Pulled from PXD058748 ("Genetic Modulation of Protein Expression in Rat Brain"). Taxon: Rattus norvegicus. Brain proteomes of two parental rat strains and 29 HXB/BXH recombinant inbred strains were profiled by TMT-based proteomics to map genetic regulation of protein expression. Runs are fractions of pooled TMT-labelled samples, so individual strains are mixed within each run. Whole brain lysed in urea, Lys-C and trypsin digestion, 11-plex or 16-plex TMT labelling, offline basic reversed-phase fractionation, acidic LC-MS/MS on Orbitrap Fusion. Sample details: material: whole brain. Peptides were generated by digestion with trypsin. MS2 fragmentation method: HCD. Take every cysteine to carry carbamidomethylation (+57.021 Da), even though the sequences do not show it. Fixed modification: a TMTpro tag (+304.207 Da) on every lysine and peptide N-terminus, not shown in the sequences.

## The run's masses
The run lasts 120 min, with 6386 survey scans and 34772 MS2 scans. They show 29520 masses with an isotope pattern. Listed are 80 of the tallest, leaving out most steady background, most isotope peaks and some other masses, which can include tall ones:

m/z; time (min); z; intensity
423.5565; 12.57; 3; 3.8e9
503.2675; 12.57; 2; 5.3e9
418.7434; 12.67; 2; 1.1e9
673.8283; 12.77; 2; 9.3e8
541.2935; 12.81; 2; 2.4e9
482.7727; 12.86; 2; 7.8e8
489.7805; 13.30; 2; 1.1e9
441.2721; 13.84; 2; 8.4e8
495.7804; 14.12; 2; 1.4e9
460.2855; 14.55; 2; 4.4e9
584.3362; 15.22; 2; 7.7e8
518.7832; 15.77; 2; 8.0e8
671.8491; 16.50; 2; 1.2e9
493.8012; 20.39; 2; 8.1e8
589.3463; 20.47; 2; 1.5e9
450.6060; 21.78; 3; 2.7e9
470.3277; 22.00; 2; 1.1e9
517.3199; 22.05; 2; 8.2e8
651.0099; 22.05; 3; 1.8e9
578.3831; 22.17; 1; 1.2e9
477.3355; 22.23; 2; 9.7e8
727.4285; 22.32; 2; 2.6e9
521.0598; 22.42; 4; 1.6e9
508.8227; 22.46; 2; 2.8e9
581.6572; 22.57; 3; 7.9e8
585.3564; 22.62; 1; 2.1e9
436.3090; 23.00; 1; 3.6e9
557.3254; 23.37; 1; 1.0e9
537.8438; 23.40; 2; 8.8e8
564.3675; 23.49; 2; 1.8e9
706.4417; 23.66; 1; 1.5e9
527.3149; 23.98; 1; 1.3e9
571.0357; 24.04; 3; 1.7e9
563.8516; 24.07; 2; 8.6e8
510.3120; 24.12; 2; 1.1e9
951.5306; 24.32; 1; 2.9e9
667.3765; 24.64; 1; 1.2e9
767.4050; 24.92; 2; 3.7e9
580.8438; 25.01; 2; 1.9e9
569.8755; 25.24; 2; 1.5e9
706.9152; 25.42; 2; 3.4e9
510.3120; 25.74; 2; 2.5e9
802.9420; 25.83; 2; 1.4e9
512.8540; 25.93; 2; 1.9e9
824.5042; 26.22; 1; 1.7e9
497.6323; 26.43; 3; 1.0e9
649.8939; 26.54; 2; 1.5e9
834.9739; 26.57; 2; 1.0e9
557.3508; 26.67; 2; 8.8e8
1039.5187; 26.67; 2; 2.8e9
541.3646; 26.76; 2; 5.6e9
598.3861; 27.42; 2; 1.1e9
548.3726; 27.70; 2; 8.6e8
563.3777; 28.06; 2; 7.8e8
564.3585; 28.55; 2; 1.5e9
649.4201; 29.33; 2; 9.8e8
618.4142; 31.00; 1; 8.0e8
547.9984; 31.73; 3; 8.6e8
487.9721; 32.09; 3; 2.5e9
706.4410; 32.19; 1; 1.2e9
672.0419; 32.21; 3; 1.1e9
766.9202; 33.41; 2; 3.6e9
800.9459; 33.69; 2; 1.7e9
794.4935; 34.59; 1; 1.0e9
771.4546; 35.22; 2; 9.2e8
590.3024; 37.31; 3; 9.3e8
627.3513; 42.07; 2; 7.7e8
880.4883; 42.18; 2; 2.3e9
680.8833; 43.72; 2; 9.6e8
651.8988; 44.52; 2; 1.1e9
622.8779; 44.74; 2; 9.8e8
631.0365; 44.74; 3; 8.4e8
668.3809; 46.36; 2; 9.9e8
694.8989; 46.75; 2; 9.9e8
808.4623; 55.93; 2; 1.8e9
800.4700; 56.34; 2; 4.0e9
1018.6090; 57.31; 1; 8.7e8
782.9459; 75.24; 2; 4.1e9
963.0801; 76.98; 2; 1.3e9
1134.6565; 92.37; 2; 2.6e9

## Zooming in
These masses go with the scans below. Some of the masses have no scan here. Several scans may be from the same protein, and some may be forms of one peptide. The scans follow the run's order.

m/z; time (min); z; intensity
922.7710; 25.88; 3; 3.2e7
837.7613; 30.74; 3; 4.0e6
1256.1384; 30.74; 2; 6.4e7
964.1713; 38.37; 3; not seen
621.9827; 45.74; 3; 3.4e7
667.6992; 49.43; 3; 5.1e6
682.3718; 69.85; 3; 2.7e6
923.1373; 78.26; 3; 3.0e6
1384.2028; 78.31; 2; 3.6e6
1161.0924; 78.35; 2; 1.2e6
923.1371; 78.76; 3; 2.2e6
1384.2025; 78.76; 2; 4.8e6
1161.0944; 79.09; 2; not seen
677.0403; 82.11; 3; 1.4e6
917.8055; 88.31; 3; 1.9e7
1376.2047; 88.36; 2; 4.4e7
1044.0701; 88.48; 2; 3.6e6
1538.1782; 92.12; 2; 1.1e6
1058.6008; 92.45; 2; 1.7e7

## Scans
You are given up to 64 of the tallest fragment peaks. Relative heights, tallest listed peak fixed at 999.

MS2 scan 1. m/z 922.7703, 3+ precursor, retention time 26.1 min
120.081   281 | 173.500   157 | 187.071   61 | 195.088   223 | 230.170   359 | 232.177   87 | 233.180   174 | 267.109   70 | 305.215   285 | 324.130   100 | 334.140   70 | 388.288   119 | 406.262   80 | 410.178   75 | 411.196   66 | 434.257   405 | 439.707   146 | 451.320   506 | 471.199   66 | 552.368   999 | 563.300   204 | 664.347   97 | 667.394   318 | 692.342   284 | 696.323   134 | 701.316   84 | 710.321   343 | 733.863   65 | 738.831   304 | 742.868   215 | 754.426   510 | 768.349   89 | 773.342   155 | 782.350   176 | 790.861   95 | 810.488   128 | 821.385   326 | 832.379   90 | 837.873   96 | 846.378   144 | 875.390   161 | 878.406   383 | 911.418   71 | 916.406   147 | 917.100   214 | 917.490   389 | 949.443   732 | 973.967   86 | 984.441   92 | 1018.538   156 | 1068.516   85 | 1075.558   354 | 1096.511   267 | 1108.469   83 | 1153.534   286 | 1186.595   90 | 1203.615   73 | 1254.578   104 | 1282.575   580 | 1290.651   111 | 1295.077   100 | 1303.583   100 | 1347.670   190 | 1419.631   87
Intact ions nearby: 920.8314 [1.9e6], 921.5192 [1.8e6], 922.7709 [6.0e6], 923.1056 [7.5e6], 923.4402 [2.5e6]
Labelled peaks:
451.320 y1
552.368 y2
667.394 y3
754.426 y4
917.490 y5
1018.538 y6
1075.558 y7
1203.615 y8
1290.651 y9
1347.670 y10
742.868 y11 2+
434.257 b1
563.300 b2
692.342 b3
821.385 b4
878.406 b5
949.443 b6
1096.511 b7
1153.534 b8
1282.575 b9
1419.631 b10
710.321 b10 2+
738.831 b11 2+
782.350 b12 2+
846.378 b13 2+
1186.595 y8-NH3
733.863 y11-H2O 2+
701.316 b10-H2O 2+
773.342 b12-H2O 2+
916.406 b15-H2O 2+
406.262 a1
664.347 a3
1068.516 a7
1254.578 a9
917.100 parent-NH3 3+
187.071 internal EG
195.088 internal HG
267.109 internal EH
324.130 internal GEH
334.140 internal FGE
410.178 internal HGSQ
471.199 internal FGEH
120.081 immonium F
305.215 tag ion
Peptide: EEEEGAFGEHGSQGTYSDTK (confidence 99%)
Source protein: Microtubule-associated protein 2 (Map2, P15146)

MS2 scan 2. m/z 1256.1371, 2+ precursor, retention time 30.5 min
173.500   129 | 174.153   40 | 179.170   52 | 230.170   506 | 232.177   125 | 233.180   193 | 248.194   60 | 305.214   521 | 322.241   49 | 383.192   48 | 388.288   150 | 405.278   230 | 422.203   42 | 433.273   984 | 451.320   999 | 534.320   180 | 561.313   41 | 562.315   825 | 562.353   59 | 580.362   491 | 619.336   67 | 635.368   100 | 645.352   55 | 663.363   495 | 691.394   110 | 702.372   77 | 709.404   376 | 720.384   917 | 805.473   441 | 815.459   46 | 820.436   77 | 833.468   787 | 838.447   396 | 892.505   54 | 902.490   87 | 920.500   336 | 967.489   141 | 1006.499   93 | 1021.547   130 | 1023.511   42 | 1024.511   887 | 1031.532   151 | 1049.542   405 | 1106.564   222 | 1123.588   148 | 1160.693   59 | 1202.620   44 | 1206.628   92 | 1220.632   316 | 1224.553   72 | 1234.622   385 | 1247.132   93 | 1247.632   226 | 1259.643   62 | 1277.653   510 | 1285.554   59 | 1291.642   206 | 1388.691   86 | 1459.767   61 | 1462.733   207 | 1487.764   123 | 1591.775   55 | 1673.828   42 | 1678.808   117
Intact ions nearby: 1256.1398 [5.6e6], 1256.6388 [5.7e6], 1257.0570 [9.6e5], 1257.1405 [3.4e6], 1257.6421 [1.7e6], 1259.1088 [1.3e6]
Labelled peaks:
451.320 y1
580.362 y2
709.404 y3
838.447 y4
967.489 y5
1024.511 y6
1123.588 y7
1220.632 y8
1277.653 y9
1462.733 y11
1591.775 y12
1678.808 y13
433.273 b1
562.315 b2
663.363 b3
720.384 b4
833.468 b5
920.500 b6
1049.542 b7
1106.564 b8
1234.622 b9
1291.642 b10
1388.691 b11
1487.764 b12
1673.828 b14
562.353 y2-H2O
691.394 y3-H2O
820.436 y4-H2O
1006.499 y6-H2O
1202.620 y8-H2O
1259.643 y9-H2O
645.352 b3-H2O
702.372 b4-H2O
815.459 b5-H2O
902.490 b6-H2O
1031.532 b7-H2O
405.278 a1
534.320 a2
635.368 a3
805.473 a5
892.505 a6
1021.547 a7
1206.628 a9
1459.767 a12
1247.132 parent-H2O 2+
1247.632 parent-NH3 2+
383.192 internal PVGE
305.214 tag ion
Peptide: QETGISEGQGPVGEEEEK (confidence 99%)
Source protein: Density-regulated protein (Denr, B0BNB2)

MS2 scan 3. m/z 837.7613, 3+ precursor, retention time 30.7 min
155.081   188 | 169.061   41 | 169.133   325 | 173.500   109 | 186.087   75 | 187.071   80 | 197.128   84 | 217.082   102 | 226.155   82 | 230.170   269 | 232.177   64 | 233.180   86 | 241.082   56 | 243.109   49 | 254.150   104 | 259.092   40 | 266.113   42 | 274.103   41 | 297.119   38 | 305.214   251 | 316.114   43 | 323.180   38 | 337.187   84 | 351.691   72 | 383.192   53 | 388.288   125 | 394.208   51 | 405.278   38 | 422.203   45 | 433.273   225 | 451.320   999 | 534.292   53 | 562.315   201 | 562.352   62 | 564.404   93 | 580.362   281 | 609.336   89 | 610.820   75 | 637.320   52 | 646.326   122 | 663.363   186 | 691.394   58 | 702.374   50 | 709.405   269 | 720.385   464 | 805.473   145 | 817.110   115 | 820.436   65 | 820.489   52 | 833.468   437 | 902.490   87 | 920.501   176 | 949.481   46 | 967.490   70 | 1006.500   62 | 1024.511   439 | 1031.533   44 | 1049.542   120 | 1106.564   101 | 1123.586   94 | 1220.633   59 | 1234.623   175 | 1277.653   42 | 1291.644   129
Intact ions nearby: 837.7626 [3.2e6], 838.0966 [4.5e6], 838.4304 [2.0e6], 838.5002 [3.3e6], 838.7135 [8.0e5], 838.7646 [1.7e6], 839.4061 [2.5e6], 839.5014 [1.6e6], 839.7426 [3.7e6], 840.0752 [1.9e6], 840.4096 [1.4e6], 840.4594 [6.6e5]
The same neutral mass as scan 2, at another charge and at about the same time. The peaks in common include scan 2's y1, y2, y3, y5, y6, y7, y8 and y9.
Labelled peaks:
451.320 y1
580.362 y2
709.405 y3
967.490 y5
1024.511 y6
1123.586 y7
1220.633 y8
610.820 y8 2+
1277.653 y9
433.273 b1
562.315 b2
663.363 b3
720.385 b4
833.468 b5
920.501 b6
1049.542 b7
1106.564 b8
1234.623 b9
1291.644 b10
562.352 y2-H2O
691.394 y3-H2O
820.436 y4-H2O
949.481 y5-H2O
1006.500 y6-H2O
702.374 b4-H2O
902.490 b6-H2O
1031.533 b7-H2O
405.278 a1
805.473 a5
155.081 internal GP
169.061 internal EG-H2O
169.133 internal PV-CO
186.087 internal GQ
187.071 internal EG
197.128 internal PV
217.082 internal SE
241.082 internal EE-H2O
243.109 internal GQG
254.150 internal GPV
259.092 internal EE
274.103 internal SEG
316.114 internal GEE
383.192 internal PVGE
305.214 tag ion
Peptide: QETGISEGQGPVGEEEEK (confidence 99%)
Source protein: Density-regulated protein (Denr, B0BNB2)

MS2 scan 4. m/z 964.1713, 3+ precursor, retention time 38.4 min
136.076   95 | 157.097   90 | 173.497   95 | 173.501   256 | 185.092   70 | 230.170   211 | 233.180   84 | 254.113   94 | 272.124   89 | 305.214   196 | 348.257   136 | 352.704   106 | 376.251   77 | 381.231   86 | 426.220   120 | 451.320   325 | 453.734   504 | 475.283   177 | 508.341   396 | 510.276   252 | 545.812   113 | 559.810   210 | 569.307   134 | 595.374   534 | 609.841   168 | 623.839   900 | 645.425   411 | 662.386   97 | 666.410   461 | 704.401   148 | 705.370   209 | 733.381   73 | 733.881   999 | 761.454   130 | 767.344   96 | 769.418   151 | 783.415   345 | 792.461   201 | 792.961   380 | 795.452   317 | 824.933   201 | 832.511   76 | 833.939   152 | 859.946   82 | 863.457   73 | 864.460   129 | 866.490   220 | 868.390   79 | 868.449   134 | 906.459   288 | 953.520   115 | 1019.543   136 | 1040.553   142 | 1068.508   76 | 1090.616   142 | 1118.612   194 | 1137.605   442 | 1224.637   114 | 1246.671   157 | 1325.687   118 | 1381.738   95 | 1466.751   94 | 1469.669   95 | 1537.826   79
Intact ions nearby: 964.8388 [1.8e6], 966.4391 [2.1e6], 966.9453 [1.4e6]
Labelled peaks:
451.320 y1
508.341 y2
595.374 y3
666.410 y4
795.452 y5
866.490 y6
953.520 y7
1040.553 y8
1137.605 y9
569.307 y9 2+
1224.637 y10
1325.687 y11
704.401 b3
352.704 b3 2+
906.459 b5
453.734 b5 2+
1019.543 b6
510.276 b6 2+
1118.612 b7
559.810 b7 2+
1246.671 b8
623.839 b8 2+
705.370 b9 2+
1466.751 b10
733.881 b10 2+
783.415 b11 2+
833.939 b12 2+
824.933 b12-H2O 2+
868.449 b13-H2O 2+
1090.616 a7
157.097 internal GV
185.092 internal SP
254.113 internal SPS-H2O
272.124 internal SPS
136.076 immonium Y
305.214 tag ion
Peptide: RQDSDLVQYGVTSPSSAEASGK (confidence 99%)
Source protein: Chromobox 8 (Cbx8, A6HL67)

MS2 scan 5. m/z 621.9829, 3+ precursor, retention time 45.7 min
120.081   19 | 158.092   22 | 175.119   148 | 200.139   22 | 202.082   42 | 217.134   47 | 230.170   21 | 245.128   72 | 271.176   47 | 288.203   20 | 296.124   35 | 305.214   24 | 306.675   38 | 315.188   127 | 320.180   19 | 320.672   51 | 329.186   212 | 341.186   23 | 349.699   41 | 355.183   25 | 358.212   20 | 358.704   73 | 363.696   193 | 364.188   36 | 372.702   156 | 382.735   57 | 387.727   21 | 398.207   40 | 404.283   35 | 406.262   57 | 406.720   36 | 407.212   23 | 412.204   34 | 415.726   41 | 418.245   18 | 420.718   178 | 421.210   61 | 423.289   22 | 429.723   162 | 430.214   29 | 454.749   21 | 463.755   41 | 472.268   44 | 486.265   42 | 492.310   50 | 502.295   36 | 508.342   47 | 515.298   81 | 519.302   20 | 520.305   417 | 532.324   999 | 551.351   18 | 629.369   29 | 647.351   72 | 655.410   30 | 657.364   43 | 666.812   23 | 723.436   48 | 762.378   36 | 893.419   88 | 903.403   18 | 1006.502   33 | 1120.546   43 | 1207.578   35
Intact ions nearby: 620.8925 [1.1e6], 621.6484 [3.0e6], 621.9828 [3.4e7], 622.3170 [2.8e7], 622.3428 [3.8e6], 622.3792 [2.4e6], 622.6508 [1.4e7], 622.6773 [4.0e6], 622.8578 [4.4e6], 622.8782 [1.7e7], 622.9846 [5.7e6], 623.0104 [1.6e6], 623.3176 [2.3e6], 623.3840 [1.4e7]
Labelled peaks:
175.119 y1
288.203 y2
532.324 y4
647.351 y5
762.378 y6
893.419 y7
1006.502 y8
1120.546 y9
1207.578 y10
406.262 b1
520.305 b2
657.364 b3
329.186 b3 2+
372.702 b4 2+
429.723 b5 2+
486.265 b6 2+
666.812 b9 2+
158.092 y1-NH3
271.176 y2-NH3
418.245 y3-NH3
515.298 y4-NH3
502.295 b2-H2O
320.180 b3-H2O 2+
320.672 b3-NH3 2+
363.696 b4-H2O 2+
364.188 b4-NH3 2+
420.718 b5-H2O 2+
421.210 b5-NH3 2+
492.310 a2
629.369 a3
202.082 internal SN
217.134 internal PF-CO
245.128 internal PF
358.212 internal PFI
120.081 immonium F
305.214 tag ion
Peptide: TNHSNIMDDPFIR (confidence 99%)
Source protein: COP9 signalosome complex subunit 2 (Cops2, P61203)

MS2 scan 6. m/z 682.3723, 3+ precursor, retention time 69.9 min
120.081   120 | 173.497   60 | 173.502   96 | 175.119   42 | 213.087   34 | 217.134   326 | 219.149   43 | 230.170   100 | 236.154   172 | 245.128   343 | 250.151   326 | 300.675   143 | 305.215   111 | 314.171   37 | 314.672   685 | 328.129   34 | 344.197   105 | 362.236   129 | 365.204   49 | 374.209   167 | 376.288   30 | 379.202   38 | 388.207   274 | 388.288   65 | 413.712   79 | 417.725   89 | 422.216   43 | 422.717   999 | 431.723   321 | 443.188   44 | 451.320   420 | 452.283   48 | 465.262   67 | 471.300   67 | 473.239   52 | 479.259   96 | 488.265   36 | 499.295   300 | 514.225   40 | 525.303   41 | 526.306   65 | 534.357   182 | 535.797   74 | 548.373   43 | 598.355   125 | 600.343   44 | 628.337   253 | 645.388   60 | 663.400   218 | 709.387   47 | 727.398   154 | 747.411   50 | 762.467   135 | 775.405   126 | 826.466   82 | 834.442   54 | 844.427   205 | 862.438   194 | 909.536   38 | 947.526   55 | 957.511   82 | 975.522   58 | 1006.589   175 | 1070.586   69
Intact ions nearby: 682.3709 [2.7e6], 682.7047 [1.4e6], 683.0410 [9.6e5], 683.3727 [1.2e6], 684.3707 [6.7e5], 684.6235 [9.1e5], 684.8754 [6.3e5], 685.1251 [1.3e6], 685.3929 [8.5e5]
Labelled peaks:
451.320 y1
598.355 y2
727.398 y3
826.466 y4
1070.586 y6
535.797 y6 2+
709.387 y9 2+
362.236 b1
499.295 b2
250.151 b2 2+
628.337 b3
314.672 b3 2+
775.405 b4
388.207 b4 2+
862.438 b5
431.723 b5 2+
975.522 b6
488.265 b6 2+
534.357 y2-CH4SO
663.400 y3-CH4SO
762.467 y4-CH4SO
909.536 y5-CH4SO
1006.589 y6-CH4SO
379.202 b4-H2O 2+
844.427 b5-H2O
422.717 b5-H2O 2+
957.511 b6-H2O
479.259 b6-H2O 2+
471.300 a2
600.343 a3
747.411 a4
834.442 a5
947.526 a6
217.134 internal PF-CO
245.128 internal PF
344.197 internal PFV
473.239 internal PFVE
120.081 immonium F
305.215 tag ion
Peptide: GHEFSIPFVEM[Oxidation]K (confidence 99%)
Source protein: Tenascin-R (Tnr, Q05546)

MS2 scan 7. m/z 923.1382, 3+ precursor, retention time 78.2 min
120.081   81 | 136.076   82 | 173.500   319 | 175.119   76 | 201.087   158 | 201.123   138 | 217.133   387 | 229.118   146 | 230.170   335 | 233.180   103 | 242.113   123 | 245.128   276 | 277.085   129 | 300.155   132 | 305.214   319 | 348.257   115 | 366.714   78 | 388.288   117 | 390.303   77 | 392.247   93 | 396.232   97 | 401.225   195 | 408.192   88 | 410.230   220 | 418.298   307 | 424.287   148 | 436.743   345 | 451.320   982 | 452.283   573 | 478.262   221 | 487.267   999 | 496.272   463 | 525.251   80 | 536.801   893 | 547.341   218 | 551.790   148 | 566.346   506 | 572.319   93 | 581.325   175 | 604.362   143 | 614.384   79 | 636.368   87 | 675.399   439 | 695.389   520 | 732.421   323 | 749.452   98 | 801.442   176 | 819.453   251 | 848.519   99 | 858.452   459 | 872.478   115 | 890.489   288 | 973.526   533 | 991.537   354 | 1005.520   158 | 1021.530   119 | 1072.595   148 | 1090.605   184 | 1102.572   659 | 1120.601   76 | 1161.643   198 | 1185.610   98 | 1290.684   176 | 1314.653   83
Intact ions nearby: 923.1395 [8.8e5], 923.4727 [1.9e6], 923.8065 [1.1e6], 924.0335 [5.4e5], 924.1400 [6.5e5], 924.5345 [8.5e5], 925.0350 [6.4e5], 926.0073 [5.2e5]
Labelled peaks:
451.320 y1
566.346 y2
695.389 y3
858.452 y4
1005.520 y5
1102.572 y6
551.790 y6 2+
418.298 b1
547.341 b2
604.362 b3
675.399 b4
732.421 b5
819.453 b6
890.489 b7
991.537 b8
1090.605 b9
1161.643 b10
1290.684 b11
1185.610 y7-CH4SO
1314.653 y8-CH4SO
801.442 b6-H2O
872.478 b7-H2O
973.526 b8-H2O
1072.595 b9-H2O
390.303 a1
201.087 internal AE
201.123 internal TV
217.133 internal PF-CO
229.118 internal EV
245.128 internal PF
277.085 internal EM[Oxidation]
300.155 internal VAE
408.192 internal PFY
120.081 immonium F
136.076 immonium Y
305.214 tag ion
Peptide: LEGAGSATVAEVEM[Oxidation]PFYEDK (confidence 99%)
Source protein: Microtubule-associated protein 2 (Map2, P15146)

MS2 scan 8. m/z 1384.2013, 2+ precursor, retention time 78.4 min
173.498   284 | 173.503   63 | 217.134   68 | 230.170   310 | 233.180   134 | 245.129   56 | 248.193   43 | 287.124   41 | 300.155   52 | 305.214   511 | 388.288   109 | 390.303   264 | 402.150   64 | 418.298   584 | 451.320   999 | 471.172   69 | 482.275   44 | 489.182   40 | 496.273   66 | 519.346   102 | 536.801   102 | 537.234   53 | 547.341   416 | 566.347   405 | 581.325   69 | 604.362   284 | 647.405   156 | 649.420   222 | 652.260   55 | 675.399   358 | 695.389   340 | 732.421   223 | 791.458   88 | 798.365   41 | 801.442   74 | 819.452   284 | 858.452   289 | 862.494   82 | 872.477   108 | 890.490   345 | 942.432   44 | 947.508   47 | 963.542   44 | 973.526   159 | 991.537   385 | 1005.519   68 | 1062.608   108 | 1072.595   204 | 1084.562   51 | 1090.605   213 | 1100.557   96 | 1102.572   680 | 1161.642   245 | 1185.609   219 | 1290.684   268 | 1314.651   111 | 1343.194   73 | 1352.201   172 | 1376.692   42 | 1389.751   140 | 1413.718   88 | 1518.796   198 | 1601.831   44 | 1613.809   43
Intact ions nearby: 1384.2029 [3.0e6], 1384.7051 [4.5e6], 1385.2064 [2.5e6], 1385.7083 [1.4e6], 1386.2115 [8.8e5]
The same neutral mass as scan 7, in a different charge state and at about the same time. Recurring here: that scan's b10, b11, y1, y2, y3, y4, y5 and y6.
Labelled peaks:
451.320 y1
566.347 y2
695.389 y3
858.452 y4
1005.519 y5
1102.572 y6
418.298 b1
547.341 b2
604.362 b3
675.399 b4
732.421 b5
819.452 b6
890.490 b7
991.537 b8
1090.605 b9
1161.642 b10
1290.684 b11
1389.751 b12
1518.796 b13
1084.562 y6-H2O
1185.609 y7-CH4SO
1314.651 y8-CH4SO
1413.718 y9-CH4SO
1613.809 y11-CH4SO
801.442 b6-H2O
872.477 b7-H2O
973.526 b8-H2O
1072.595 b9-H2O
1601.831 b14-CH4SO
390.303 a1
519.346 a2
647.405 a4
791.458 a6
862.494 a7
963.542 a8
1062.608 a9
1352.201 parent-CH4SO 2+
217.134 internal PF-CO
245.129 internal PF
300.155 internal VAE
537.234 internal PFYE
652.260 internal PFYED
305.214 tag ion
Peptide: LEGAGSATVAEVEM[Oxidation]PFYEDK (confidence 99%)
Source protein: Microtubule-associated protein 2 (Map2, P15146)

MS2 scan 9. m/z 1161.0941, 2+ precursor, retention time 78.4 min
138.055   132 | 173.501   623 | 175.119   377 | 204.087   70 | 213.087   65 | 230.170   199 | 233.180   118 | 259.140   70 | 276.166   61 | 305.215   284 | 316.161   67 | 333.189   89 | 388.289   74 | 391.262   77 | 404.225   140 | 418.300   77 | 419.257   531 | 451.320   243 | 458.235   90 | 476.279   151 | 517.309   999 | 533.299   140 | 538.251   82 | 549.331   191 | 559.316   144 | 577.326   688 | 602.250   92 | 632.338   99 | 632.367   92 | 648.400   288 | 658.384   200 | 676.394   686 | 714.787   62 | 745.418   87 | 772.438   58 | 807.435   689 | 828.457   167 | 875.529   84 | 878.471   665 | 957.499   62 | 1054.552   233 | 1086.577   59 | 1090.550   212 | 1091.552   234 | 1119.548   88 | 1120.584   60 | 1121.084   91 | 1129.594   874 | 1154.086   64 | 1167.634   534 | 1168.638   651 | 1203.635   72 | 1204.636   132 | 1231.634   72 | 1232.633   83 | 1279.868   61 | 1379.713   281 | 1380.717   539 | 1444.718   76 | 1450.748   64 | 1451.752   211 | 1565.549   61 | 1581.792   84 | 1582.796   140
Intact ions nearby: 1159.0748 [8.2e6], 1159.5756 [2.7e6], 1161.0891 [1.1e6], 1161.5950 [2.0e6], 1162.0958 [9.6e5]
Labelled peaks:
175.119 y1
276.166 y2
333.189 y3
404.225 y4
517.309 y5
632.338 y6
745.418 y7
1231.634 y11
419.257 b1
476.279 b2
577.326 b3
676.394 b4
807.435 b5
878.471 b6
1090.550 b8
1203.635 b9
259.140 y2-NH3
316.161 y3-NH3
828.457 y8-CH4SO
957.499 y9-CH4SO
1054.552 y10-CH4SO
1167.634 y11-CH4SO
1379.713 y13-CH4SO
1450.748 y14-CH4SO
1581.792 y15-CH4SO
559.316 b3-H2O
658.384 b4-H2O
391.262 a1
549.331 a3
648.400 a4
213.087 internal PD
602.250 internal PEM[Oxidation]LD
305.215 tag ion
1091.552 b8 M+1
1168.638 y11-CH4SO M+1
1232.633 y11 M+1
1582.796 y15-CH4SO M+1
Peptide: NGTVMAPDLPEM[Oxidation]LDLAGTR (confidence 99%)
Source protein: Microtubule-associated protein 2 (Map2, P15146)

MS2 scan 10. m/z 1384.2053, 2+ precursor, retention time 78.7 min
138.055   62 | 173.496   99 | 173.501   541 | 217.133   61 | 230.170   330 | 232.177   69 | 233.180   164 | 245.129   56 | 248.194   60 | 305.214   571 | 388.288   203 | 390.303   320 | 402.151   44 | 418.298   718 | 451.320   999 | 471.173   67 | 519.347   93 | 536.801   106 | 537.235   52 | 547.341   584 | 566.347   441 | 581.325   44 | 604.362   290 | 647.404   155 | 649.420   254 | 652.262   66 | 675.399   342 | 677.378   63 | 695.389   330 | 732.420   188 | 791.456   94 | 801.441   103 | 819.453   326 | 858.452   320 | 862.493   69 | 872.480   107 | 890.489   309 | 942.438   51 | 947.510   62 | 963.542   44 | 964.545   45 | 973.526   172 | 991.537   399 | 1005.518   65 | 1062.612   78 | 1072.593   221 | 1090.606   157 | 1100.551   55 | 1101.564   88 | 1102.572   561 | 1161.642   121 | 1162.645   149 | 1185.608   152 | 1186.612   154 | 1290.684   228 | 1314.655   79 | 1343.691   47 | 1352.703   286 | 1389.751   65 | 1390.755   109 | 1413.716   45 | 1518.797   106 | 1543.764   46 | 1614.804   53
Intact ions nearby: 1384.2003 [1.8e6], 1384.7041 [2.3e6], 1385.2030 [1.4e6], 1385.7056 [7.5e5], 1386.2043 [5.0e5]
The same neutral mass as scan 7, in a different charge state. Shared peaks include that scan's b10, b11, y1, y2, y3, y4, y5 and y6.
Labelled peaks:
451.320 y1
566.347 y2
695.389 y3
858.452 y4
1005.518 y5
1102.572 y6
418.298 b1
547.341 b2
604.362 b3
675.399 b4
732.420 b5
819.453 b6
890.489 b7
991.537 b8
1090.606 b9
1161.642 b10
1290.684 b11
1389.751 b12
1518.797 b13
677.378 y3-H2O
1185.608 y7-CH4SO
1314.655 y8-CH4SO
1413.716 y9-CH4SO
801.441 b6-H2O
872.480 b7-H2O
973.526 b8-H2O
1072.593 b9-H2O
390.303 a1
519.347 a2
647.404 a4
791.456 a6
862.493 a7
963.542 a8
1062.612 a9
217.133 internal PF-CO
245.129 internal PF
537.235 internal PFYE
652.262 internal PFYED
305.214 tag ion
964.545 a8 M+1
1162.645 b10 M+1
1186.612 y7-CH4SO M+1
1390.755 b12 M+1
Peptide: LEGAGSATVAEVEM[Oxidation]PFYEDK (confidence 99%)
Source protein: Microtubule-associated protein 2 (Map2, P15146)

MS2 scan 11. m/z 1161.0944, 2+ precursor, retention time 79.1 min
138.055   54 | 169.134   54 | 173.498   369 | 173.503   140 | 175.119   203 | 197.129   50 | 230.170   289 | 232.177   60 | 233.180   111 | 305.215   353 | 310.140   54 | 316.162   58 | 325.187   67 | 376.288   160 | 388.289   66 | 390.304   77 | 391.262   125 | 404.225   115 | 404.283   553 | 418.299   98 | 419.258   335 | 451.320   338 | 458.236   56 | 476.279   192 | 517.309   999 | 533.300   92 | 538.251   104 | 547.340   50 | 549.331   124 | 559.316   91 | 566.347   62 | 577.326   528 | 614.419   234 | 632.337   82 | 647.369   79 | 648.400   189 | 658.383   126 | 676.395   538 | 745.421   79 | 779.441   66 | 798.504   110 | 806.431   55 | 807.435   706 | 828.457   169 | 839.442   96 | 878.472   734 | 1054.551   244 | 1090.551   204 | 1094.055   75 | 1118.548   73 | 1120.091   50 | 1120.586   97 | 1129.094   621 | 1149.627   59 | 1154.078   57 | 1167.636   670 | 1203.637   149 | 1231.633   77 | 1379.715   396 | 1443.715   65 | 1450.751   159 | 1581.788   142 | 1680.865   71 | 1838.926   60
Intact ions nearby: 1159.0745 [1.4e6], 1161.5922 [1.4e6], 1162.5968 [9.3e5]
The same precursor as scan 9. Recurring here: scan 9's b8, b9, y1, y4, y5, y6, y7 and y11.
Labelled peaks:
175.119 y1
404.225 y4
517.309 y5
632.337 y6
745.421 y7
1118.548 y10
1231.633 y11
1443.715 y13
419.258 b1
476.279 b2
577.326 b3
676.395 b4
807.435 b5
878.472 b6
1090.551 b8
1203.637 b9
316.162 y3-NH3
828.457 y8-CH4SO
1054.551 y10-CH4SO
1167.636 y11-CH4SO
1379.715 y13-CH4SO
1450.751 y14-CH4SO
1581.788 y15-CH4SO
1680.865 y16-CH4SO
1838.926 y18-CH4SO
559.316 b3-H2O
658.383 b4-H2O
391.262 a1
549.331 a3
648.400 a4
779.441 a5
1129.094 parent-CH4SO 2+
305.215 tag ion
Peptide: NGTVMAPDLPEM[Oxidation]LDLAGTR (confidence 99%)
Source protein: Microtubule-associated protein 2 (Map2, P15146)

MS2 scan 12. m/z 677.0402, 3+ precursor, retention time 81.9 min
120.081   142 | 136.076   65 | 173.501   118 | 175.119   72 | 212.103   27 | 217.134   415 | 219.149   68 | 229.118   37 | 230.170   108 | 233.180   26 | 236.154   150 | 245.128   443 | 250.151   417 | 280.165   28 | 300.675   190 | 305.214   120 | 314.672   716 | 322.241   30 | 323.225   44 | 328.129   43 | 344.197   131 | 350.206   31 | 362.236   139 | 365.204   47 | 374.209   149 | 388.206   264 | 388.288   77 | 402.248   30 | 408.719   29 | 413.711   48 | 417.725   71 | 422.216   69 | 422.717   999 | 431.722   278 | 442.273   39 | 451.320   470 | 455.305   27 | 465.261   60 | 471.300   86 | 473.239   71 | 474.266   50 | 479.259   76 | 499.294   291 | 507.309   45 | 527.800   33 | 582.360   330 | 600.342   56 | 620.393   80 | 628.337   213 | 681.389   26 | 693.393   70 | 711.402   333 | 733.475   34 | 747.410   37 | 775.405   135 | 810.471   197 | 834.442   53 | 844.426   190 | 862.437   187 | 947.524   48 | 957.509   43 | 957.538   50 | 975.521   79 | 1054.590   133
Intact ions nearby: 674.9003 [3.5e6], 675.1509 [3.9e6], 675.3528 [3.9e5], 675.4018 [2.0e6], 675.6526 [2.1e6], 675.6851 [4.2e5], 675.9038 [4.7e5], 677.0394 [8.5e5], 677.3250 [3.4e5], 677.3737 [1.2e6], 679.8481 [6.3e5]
Compared with scan 6, the neutral mass is about 16.00 Da lighter. The peaks in common include that scan's b3, b3 2+, b4, b4 2+, b5, b5 2+, b6 and y1. Shifted by that mass, divided by the ion's charge: scan 6's y2 to 582.360, y3 to 711.402, y4 to 810.471, y6 to 1054.590, y6 2+ to 527.800.
Labelled peaks:
451.320 y1
582.360 y2
711.402 y3
810.471 y4
957.538 y5
1054.590 y6
527.800 y6 2+
834.442 y11 2+
362.236 b1
499.294 b2
250.151 b2 2+
628.337 b3
314.672 b3 2+
775.405 b4
388.206 b4 2+
862.437 b5
431.722 b5 2+
975.521 b6
693.393 y3-H2O
844.426 b5-H2O
422.717 b5-H2O 2+
957.509 b6-H2O
479.259 b6-H2O 2+
471.300 a2
600.342 a3
747.410 a4
947.524 a6
217.134 internal PF-CO
229.118 internal VE
245.128 internal PF
344.197 internal PFV
473.239 internal PFVE
120.081 immonium F
305.214 tag ion
Peptide: GHEFSIPFVEMK (confidence 99%)
Source protein: Tenascin-R (Tnr, Q05546)

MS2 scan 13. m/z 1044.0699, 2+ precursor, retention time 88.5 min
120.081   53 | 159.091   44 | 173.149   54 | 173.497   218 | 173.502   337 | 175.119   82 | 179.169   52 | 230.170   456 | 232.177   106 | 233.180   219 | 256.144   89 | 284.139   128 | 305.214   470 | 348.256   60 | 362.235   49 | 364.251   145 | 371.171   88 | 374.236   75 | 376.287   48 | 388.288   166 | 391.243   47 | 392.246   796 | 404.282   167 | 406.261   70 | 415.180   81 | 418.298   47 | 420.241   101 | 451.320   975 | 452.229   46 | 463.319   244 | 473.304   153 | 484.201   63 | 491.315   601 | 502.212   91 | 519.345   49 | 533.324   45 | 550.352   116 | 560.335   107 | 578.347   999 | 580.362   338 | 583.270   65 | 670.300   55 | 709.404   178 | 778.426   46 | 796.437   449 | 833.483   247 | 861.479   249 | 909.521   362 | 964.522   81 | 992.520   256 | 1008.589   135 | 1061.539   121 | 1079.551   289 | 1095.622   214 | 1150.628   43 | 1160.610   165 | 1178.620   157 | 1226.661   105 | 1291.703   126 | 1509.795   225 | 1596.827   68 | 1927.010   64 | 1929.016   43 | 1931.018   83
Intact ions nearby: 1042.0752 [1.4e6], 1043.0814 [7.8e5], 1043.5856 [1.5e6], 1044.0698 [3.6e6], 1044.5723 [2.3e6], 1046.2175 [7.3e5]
Labelled peaks:
451.320 y1
580.362 y2
709.404 y3
796.437 y4
909.521 y5
1008.589 y6
1095.622 y7
1226.661 y8
1509.795 y10
1596.827 y11
392.246 b1
491.315 b2
578.347 b3
861.479 b5
992.520 b6
1079.551 b7
1178.620 b8
1291.703 b9
778.426 y4-H2O
473.304 b2-H2O
560.335 b3-H2O
1061.539 b7-H2O
1160.610 b8-H2O
364.251 a1
463.319 a2
550.352 a3
833.483 a5
964.522 a6
1150.628 a8
256.144 internal PW-CO
284.139 internal PW
371.171 internal SPW
415.180 internal PWM
502.212 internal SPWM
159.091 immonium W
305.214 tag ion
Peptide: SVSPWMSVLSEEK (confidence 99%)
Source protein: Neuronal vesicle trafficking-associated protein 1 (Nsg1, P02683)

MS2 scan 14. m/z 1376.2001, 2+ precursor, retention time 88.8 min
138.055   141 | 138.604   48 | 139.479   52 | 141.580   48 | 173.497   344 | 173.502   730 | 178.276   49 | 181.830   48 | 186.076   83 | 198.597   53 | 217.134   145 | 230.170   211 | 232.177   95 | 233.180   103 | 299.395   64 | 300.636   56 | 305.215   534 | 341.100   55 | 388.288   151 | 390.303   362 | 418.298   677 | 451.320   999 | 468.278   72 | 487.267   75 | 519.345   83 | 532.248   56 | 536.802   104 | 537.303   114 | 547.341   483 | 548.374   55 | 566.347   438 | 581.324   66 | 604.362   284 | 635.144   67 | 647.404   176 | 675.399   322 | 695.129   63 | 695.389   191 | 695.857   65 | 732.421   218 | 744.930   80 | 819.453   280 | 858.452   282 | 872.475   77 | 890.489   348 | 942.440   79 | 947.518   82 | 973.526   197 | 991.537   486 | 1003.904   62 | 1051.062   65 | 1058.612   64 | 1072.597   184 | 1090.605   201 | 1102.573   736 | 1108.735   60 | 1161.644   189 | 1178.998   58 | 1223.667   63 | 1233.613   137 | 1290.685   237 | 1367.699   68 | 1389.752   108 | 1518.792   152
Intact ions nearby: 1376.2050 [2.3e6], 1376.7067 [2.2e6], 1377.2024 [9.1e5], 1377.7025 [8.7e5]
Compared with scan 8, the neutral mass is about 16.00 Da lighter. The peaks in common include scan 8's b11, b12, b13, y1, y2, y3, y4 and y6.
Labelled peaks:
451.320 y1
566.347 y2
695.389 y3
858.452 y4
1102.573 y6
1233.613 y7
418.298 b1
547.341 b2
604.362 b3
675.399 b4
732.421 b5
819.453 b6
890.489 b7
991.537 b8
1090.605 b9
1161.644 b10
1290.685 b11
1389.752 b12
1518.792 b13
872.475 b7-H2O
973.526 b8-H2O
1072.597 b9-H2O
390.303 a1
519.345 a2
647.404 a4
1367.699 parent-NH3 2+
305.215 tag ion
Peptide: LEGAGSATVAEVEMPFYEDK (confidence 99%)
Source protein: Microtubule-associated protein 2 (Map2, P15146)

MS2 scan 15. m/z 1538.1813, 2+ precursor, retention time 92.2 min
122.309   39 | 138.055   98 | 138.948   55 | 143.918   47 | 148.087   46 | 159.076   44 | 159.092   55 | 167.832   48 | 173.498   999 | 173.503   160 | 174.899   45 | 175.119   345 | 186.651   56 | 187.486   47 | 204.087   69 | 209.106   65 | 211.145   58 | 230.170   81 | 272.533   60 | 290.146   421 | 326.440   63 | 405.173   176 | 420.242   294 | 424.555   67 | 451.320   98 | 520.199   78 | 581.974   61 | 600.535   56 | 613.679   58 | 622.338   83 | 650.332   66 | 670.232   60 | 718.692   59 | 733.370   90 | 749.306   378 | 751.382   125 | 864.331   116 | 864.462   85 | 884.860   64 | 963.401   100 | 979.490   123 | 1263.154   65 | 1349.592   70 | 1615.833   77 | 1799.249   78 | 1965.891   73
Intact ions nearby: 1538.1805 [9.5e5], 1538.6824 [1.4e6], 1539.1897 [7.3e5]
Labelled peaks:
175.119 y1
290.146 y2
405.173 y3
520.199 y4
749.306 y6
864.331 y7
963.401 y8
1349.592 y11
420.242 b1
650.332 b3
751.382 b4
864.462 b5
979.490 b6
733.370 b4-H2O
622.338 a3
159.092 immonium W
Peptide: DETTIDDSIMDADSLWVDTQDDDR (confidence 99%)
Source protein: Microtubule-associated protein 2 (Map2, P15146)

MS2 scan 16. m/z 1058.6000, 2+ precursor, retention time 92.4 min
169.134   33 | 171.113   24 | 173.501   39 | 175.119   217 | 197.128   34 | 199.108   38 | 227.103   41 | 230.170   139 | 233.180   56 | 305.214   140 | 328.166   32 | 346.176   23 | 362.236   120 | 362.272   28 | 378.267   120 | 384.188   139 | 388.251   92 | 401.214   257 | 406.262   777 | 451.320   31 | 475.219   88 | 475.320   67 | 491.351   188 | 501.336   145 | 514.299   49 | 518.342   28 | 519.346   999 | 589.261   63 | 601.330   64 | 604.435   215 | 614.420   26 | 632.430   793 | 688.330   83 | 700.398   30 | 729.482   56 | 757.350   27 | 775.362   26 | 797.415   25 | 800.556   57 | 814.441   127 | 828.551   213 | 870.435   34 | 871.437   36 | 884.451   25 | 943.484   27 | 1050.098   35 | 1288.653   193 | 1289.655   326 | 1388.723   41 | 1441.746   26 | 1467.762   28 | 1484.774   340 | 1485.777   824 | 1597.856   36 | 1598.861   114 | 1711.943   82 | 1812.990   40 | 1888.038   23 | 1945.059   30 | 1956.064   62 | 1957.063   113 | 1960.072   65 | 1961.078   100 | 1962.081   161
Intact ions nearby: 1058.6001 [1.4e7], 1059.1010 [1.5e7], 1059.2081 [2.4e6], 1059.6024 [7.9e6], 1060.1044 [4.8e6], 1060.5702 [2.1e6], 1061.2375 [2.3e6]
Labelled peaks:
175.119 y1
401.214 y3
514.299 y4
601.330 y5
700.398 y6
814.441 y7
943.484 y8
1288.653 y11
1484.774 y13
1597.856 y14
406.262 b1
519.346 b2
632.430 b3
729.482 b4
828.551 b5
384.188 y3-NH3
797.415 y7-NH3
501.336 b2-H2O
614.420 b3-H2O
378.267 a1
491.351 a2
604.435 a3
800.556 a5
1050.098 parent-NH3 2+
169.134 internal PV-CO
171.113 internal PT-CO
197.128 internal PV
199.108 internal PT
227.103 internal PE
328.166 internal PTF-H2O
346.176 internal PTF
475.219 internal PTFE
589.261 internal PTFEN
688.330 internal PTFENV
305.214 tag ion
Peptide: TLLPVPTFENVSIPER (confidence 99%)
Source protein: Large ribosomal subunit protein uL16m (Mrpl16, Q5M818)

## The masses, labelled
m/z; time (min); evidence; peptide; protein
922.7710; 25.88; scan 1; EEEEGAFGEHGSQGTYSDTK; Map2
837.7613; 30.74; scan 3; QETGISEGQGPVGEEEEK; Denr
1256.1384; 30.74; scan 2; QETGISEGQGPVGEEEEK; Denr
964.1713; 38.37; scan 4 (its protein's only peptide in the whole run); RQDSDLVQYGVTSPSSAEASGK; Cbx8 (rests on one peptide)
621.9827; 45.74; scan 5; TNHSNIMDDPFIR; Cops2
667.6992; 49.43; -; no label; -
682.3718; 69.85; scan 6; GHEFSIPFVEM[Oxidation]K; Tnr
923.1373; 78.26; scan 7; LEGAGSATVAEVEM[Oxidation]PFYEDK; Map2
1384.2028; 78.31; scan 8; LEGAGSATVAEVEM[Oxidation]PFYEDK; Map2
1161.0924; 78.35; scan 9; NGTVMAPDLPEM[Oxidation]LDLAGTR; Map2
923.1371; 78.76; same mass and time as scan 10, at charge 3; LEGAGSATVAEVEM[Oxidation]PFYEDK; Map2
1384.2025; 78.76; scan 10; LEGAGSATVAEVEM[Oxidation]PFYEDK; Map2
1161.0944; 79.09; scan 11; NGTVMAPDLPEM[Oxidation]LDLAGTR; Map2
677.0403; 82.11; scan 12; GHEFSIPFVEMK; Tnr
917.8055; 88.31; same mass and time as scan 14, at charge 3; LEGAGSATVAEVEMPFYEDK; Map2
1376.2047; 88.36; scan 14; LEGAGSATVAEVEMPFYEDK; Map2
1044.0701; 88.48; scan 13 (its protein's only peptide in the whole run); SVSPWMSVLSEEK; Nsg1 (rests on one peptide)
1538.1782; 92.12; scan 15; DETTIDDSIMDADSLWVDTQDDDR; Map2
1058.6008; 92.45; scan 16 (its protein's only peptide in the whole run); TLLPVPTFENVSIPER; Mrpl16 (rests on one peptide)

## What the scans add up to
- Scans 1, 7, 8, 9, 10, 11, 14 and 15: 4 peptides of Microtubule-associated protein 2 (Map2, P15146). These scans cover residues 52-71, 547-566, 802-820 and 1380-1403 of its 1861 residues.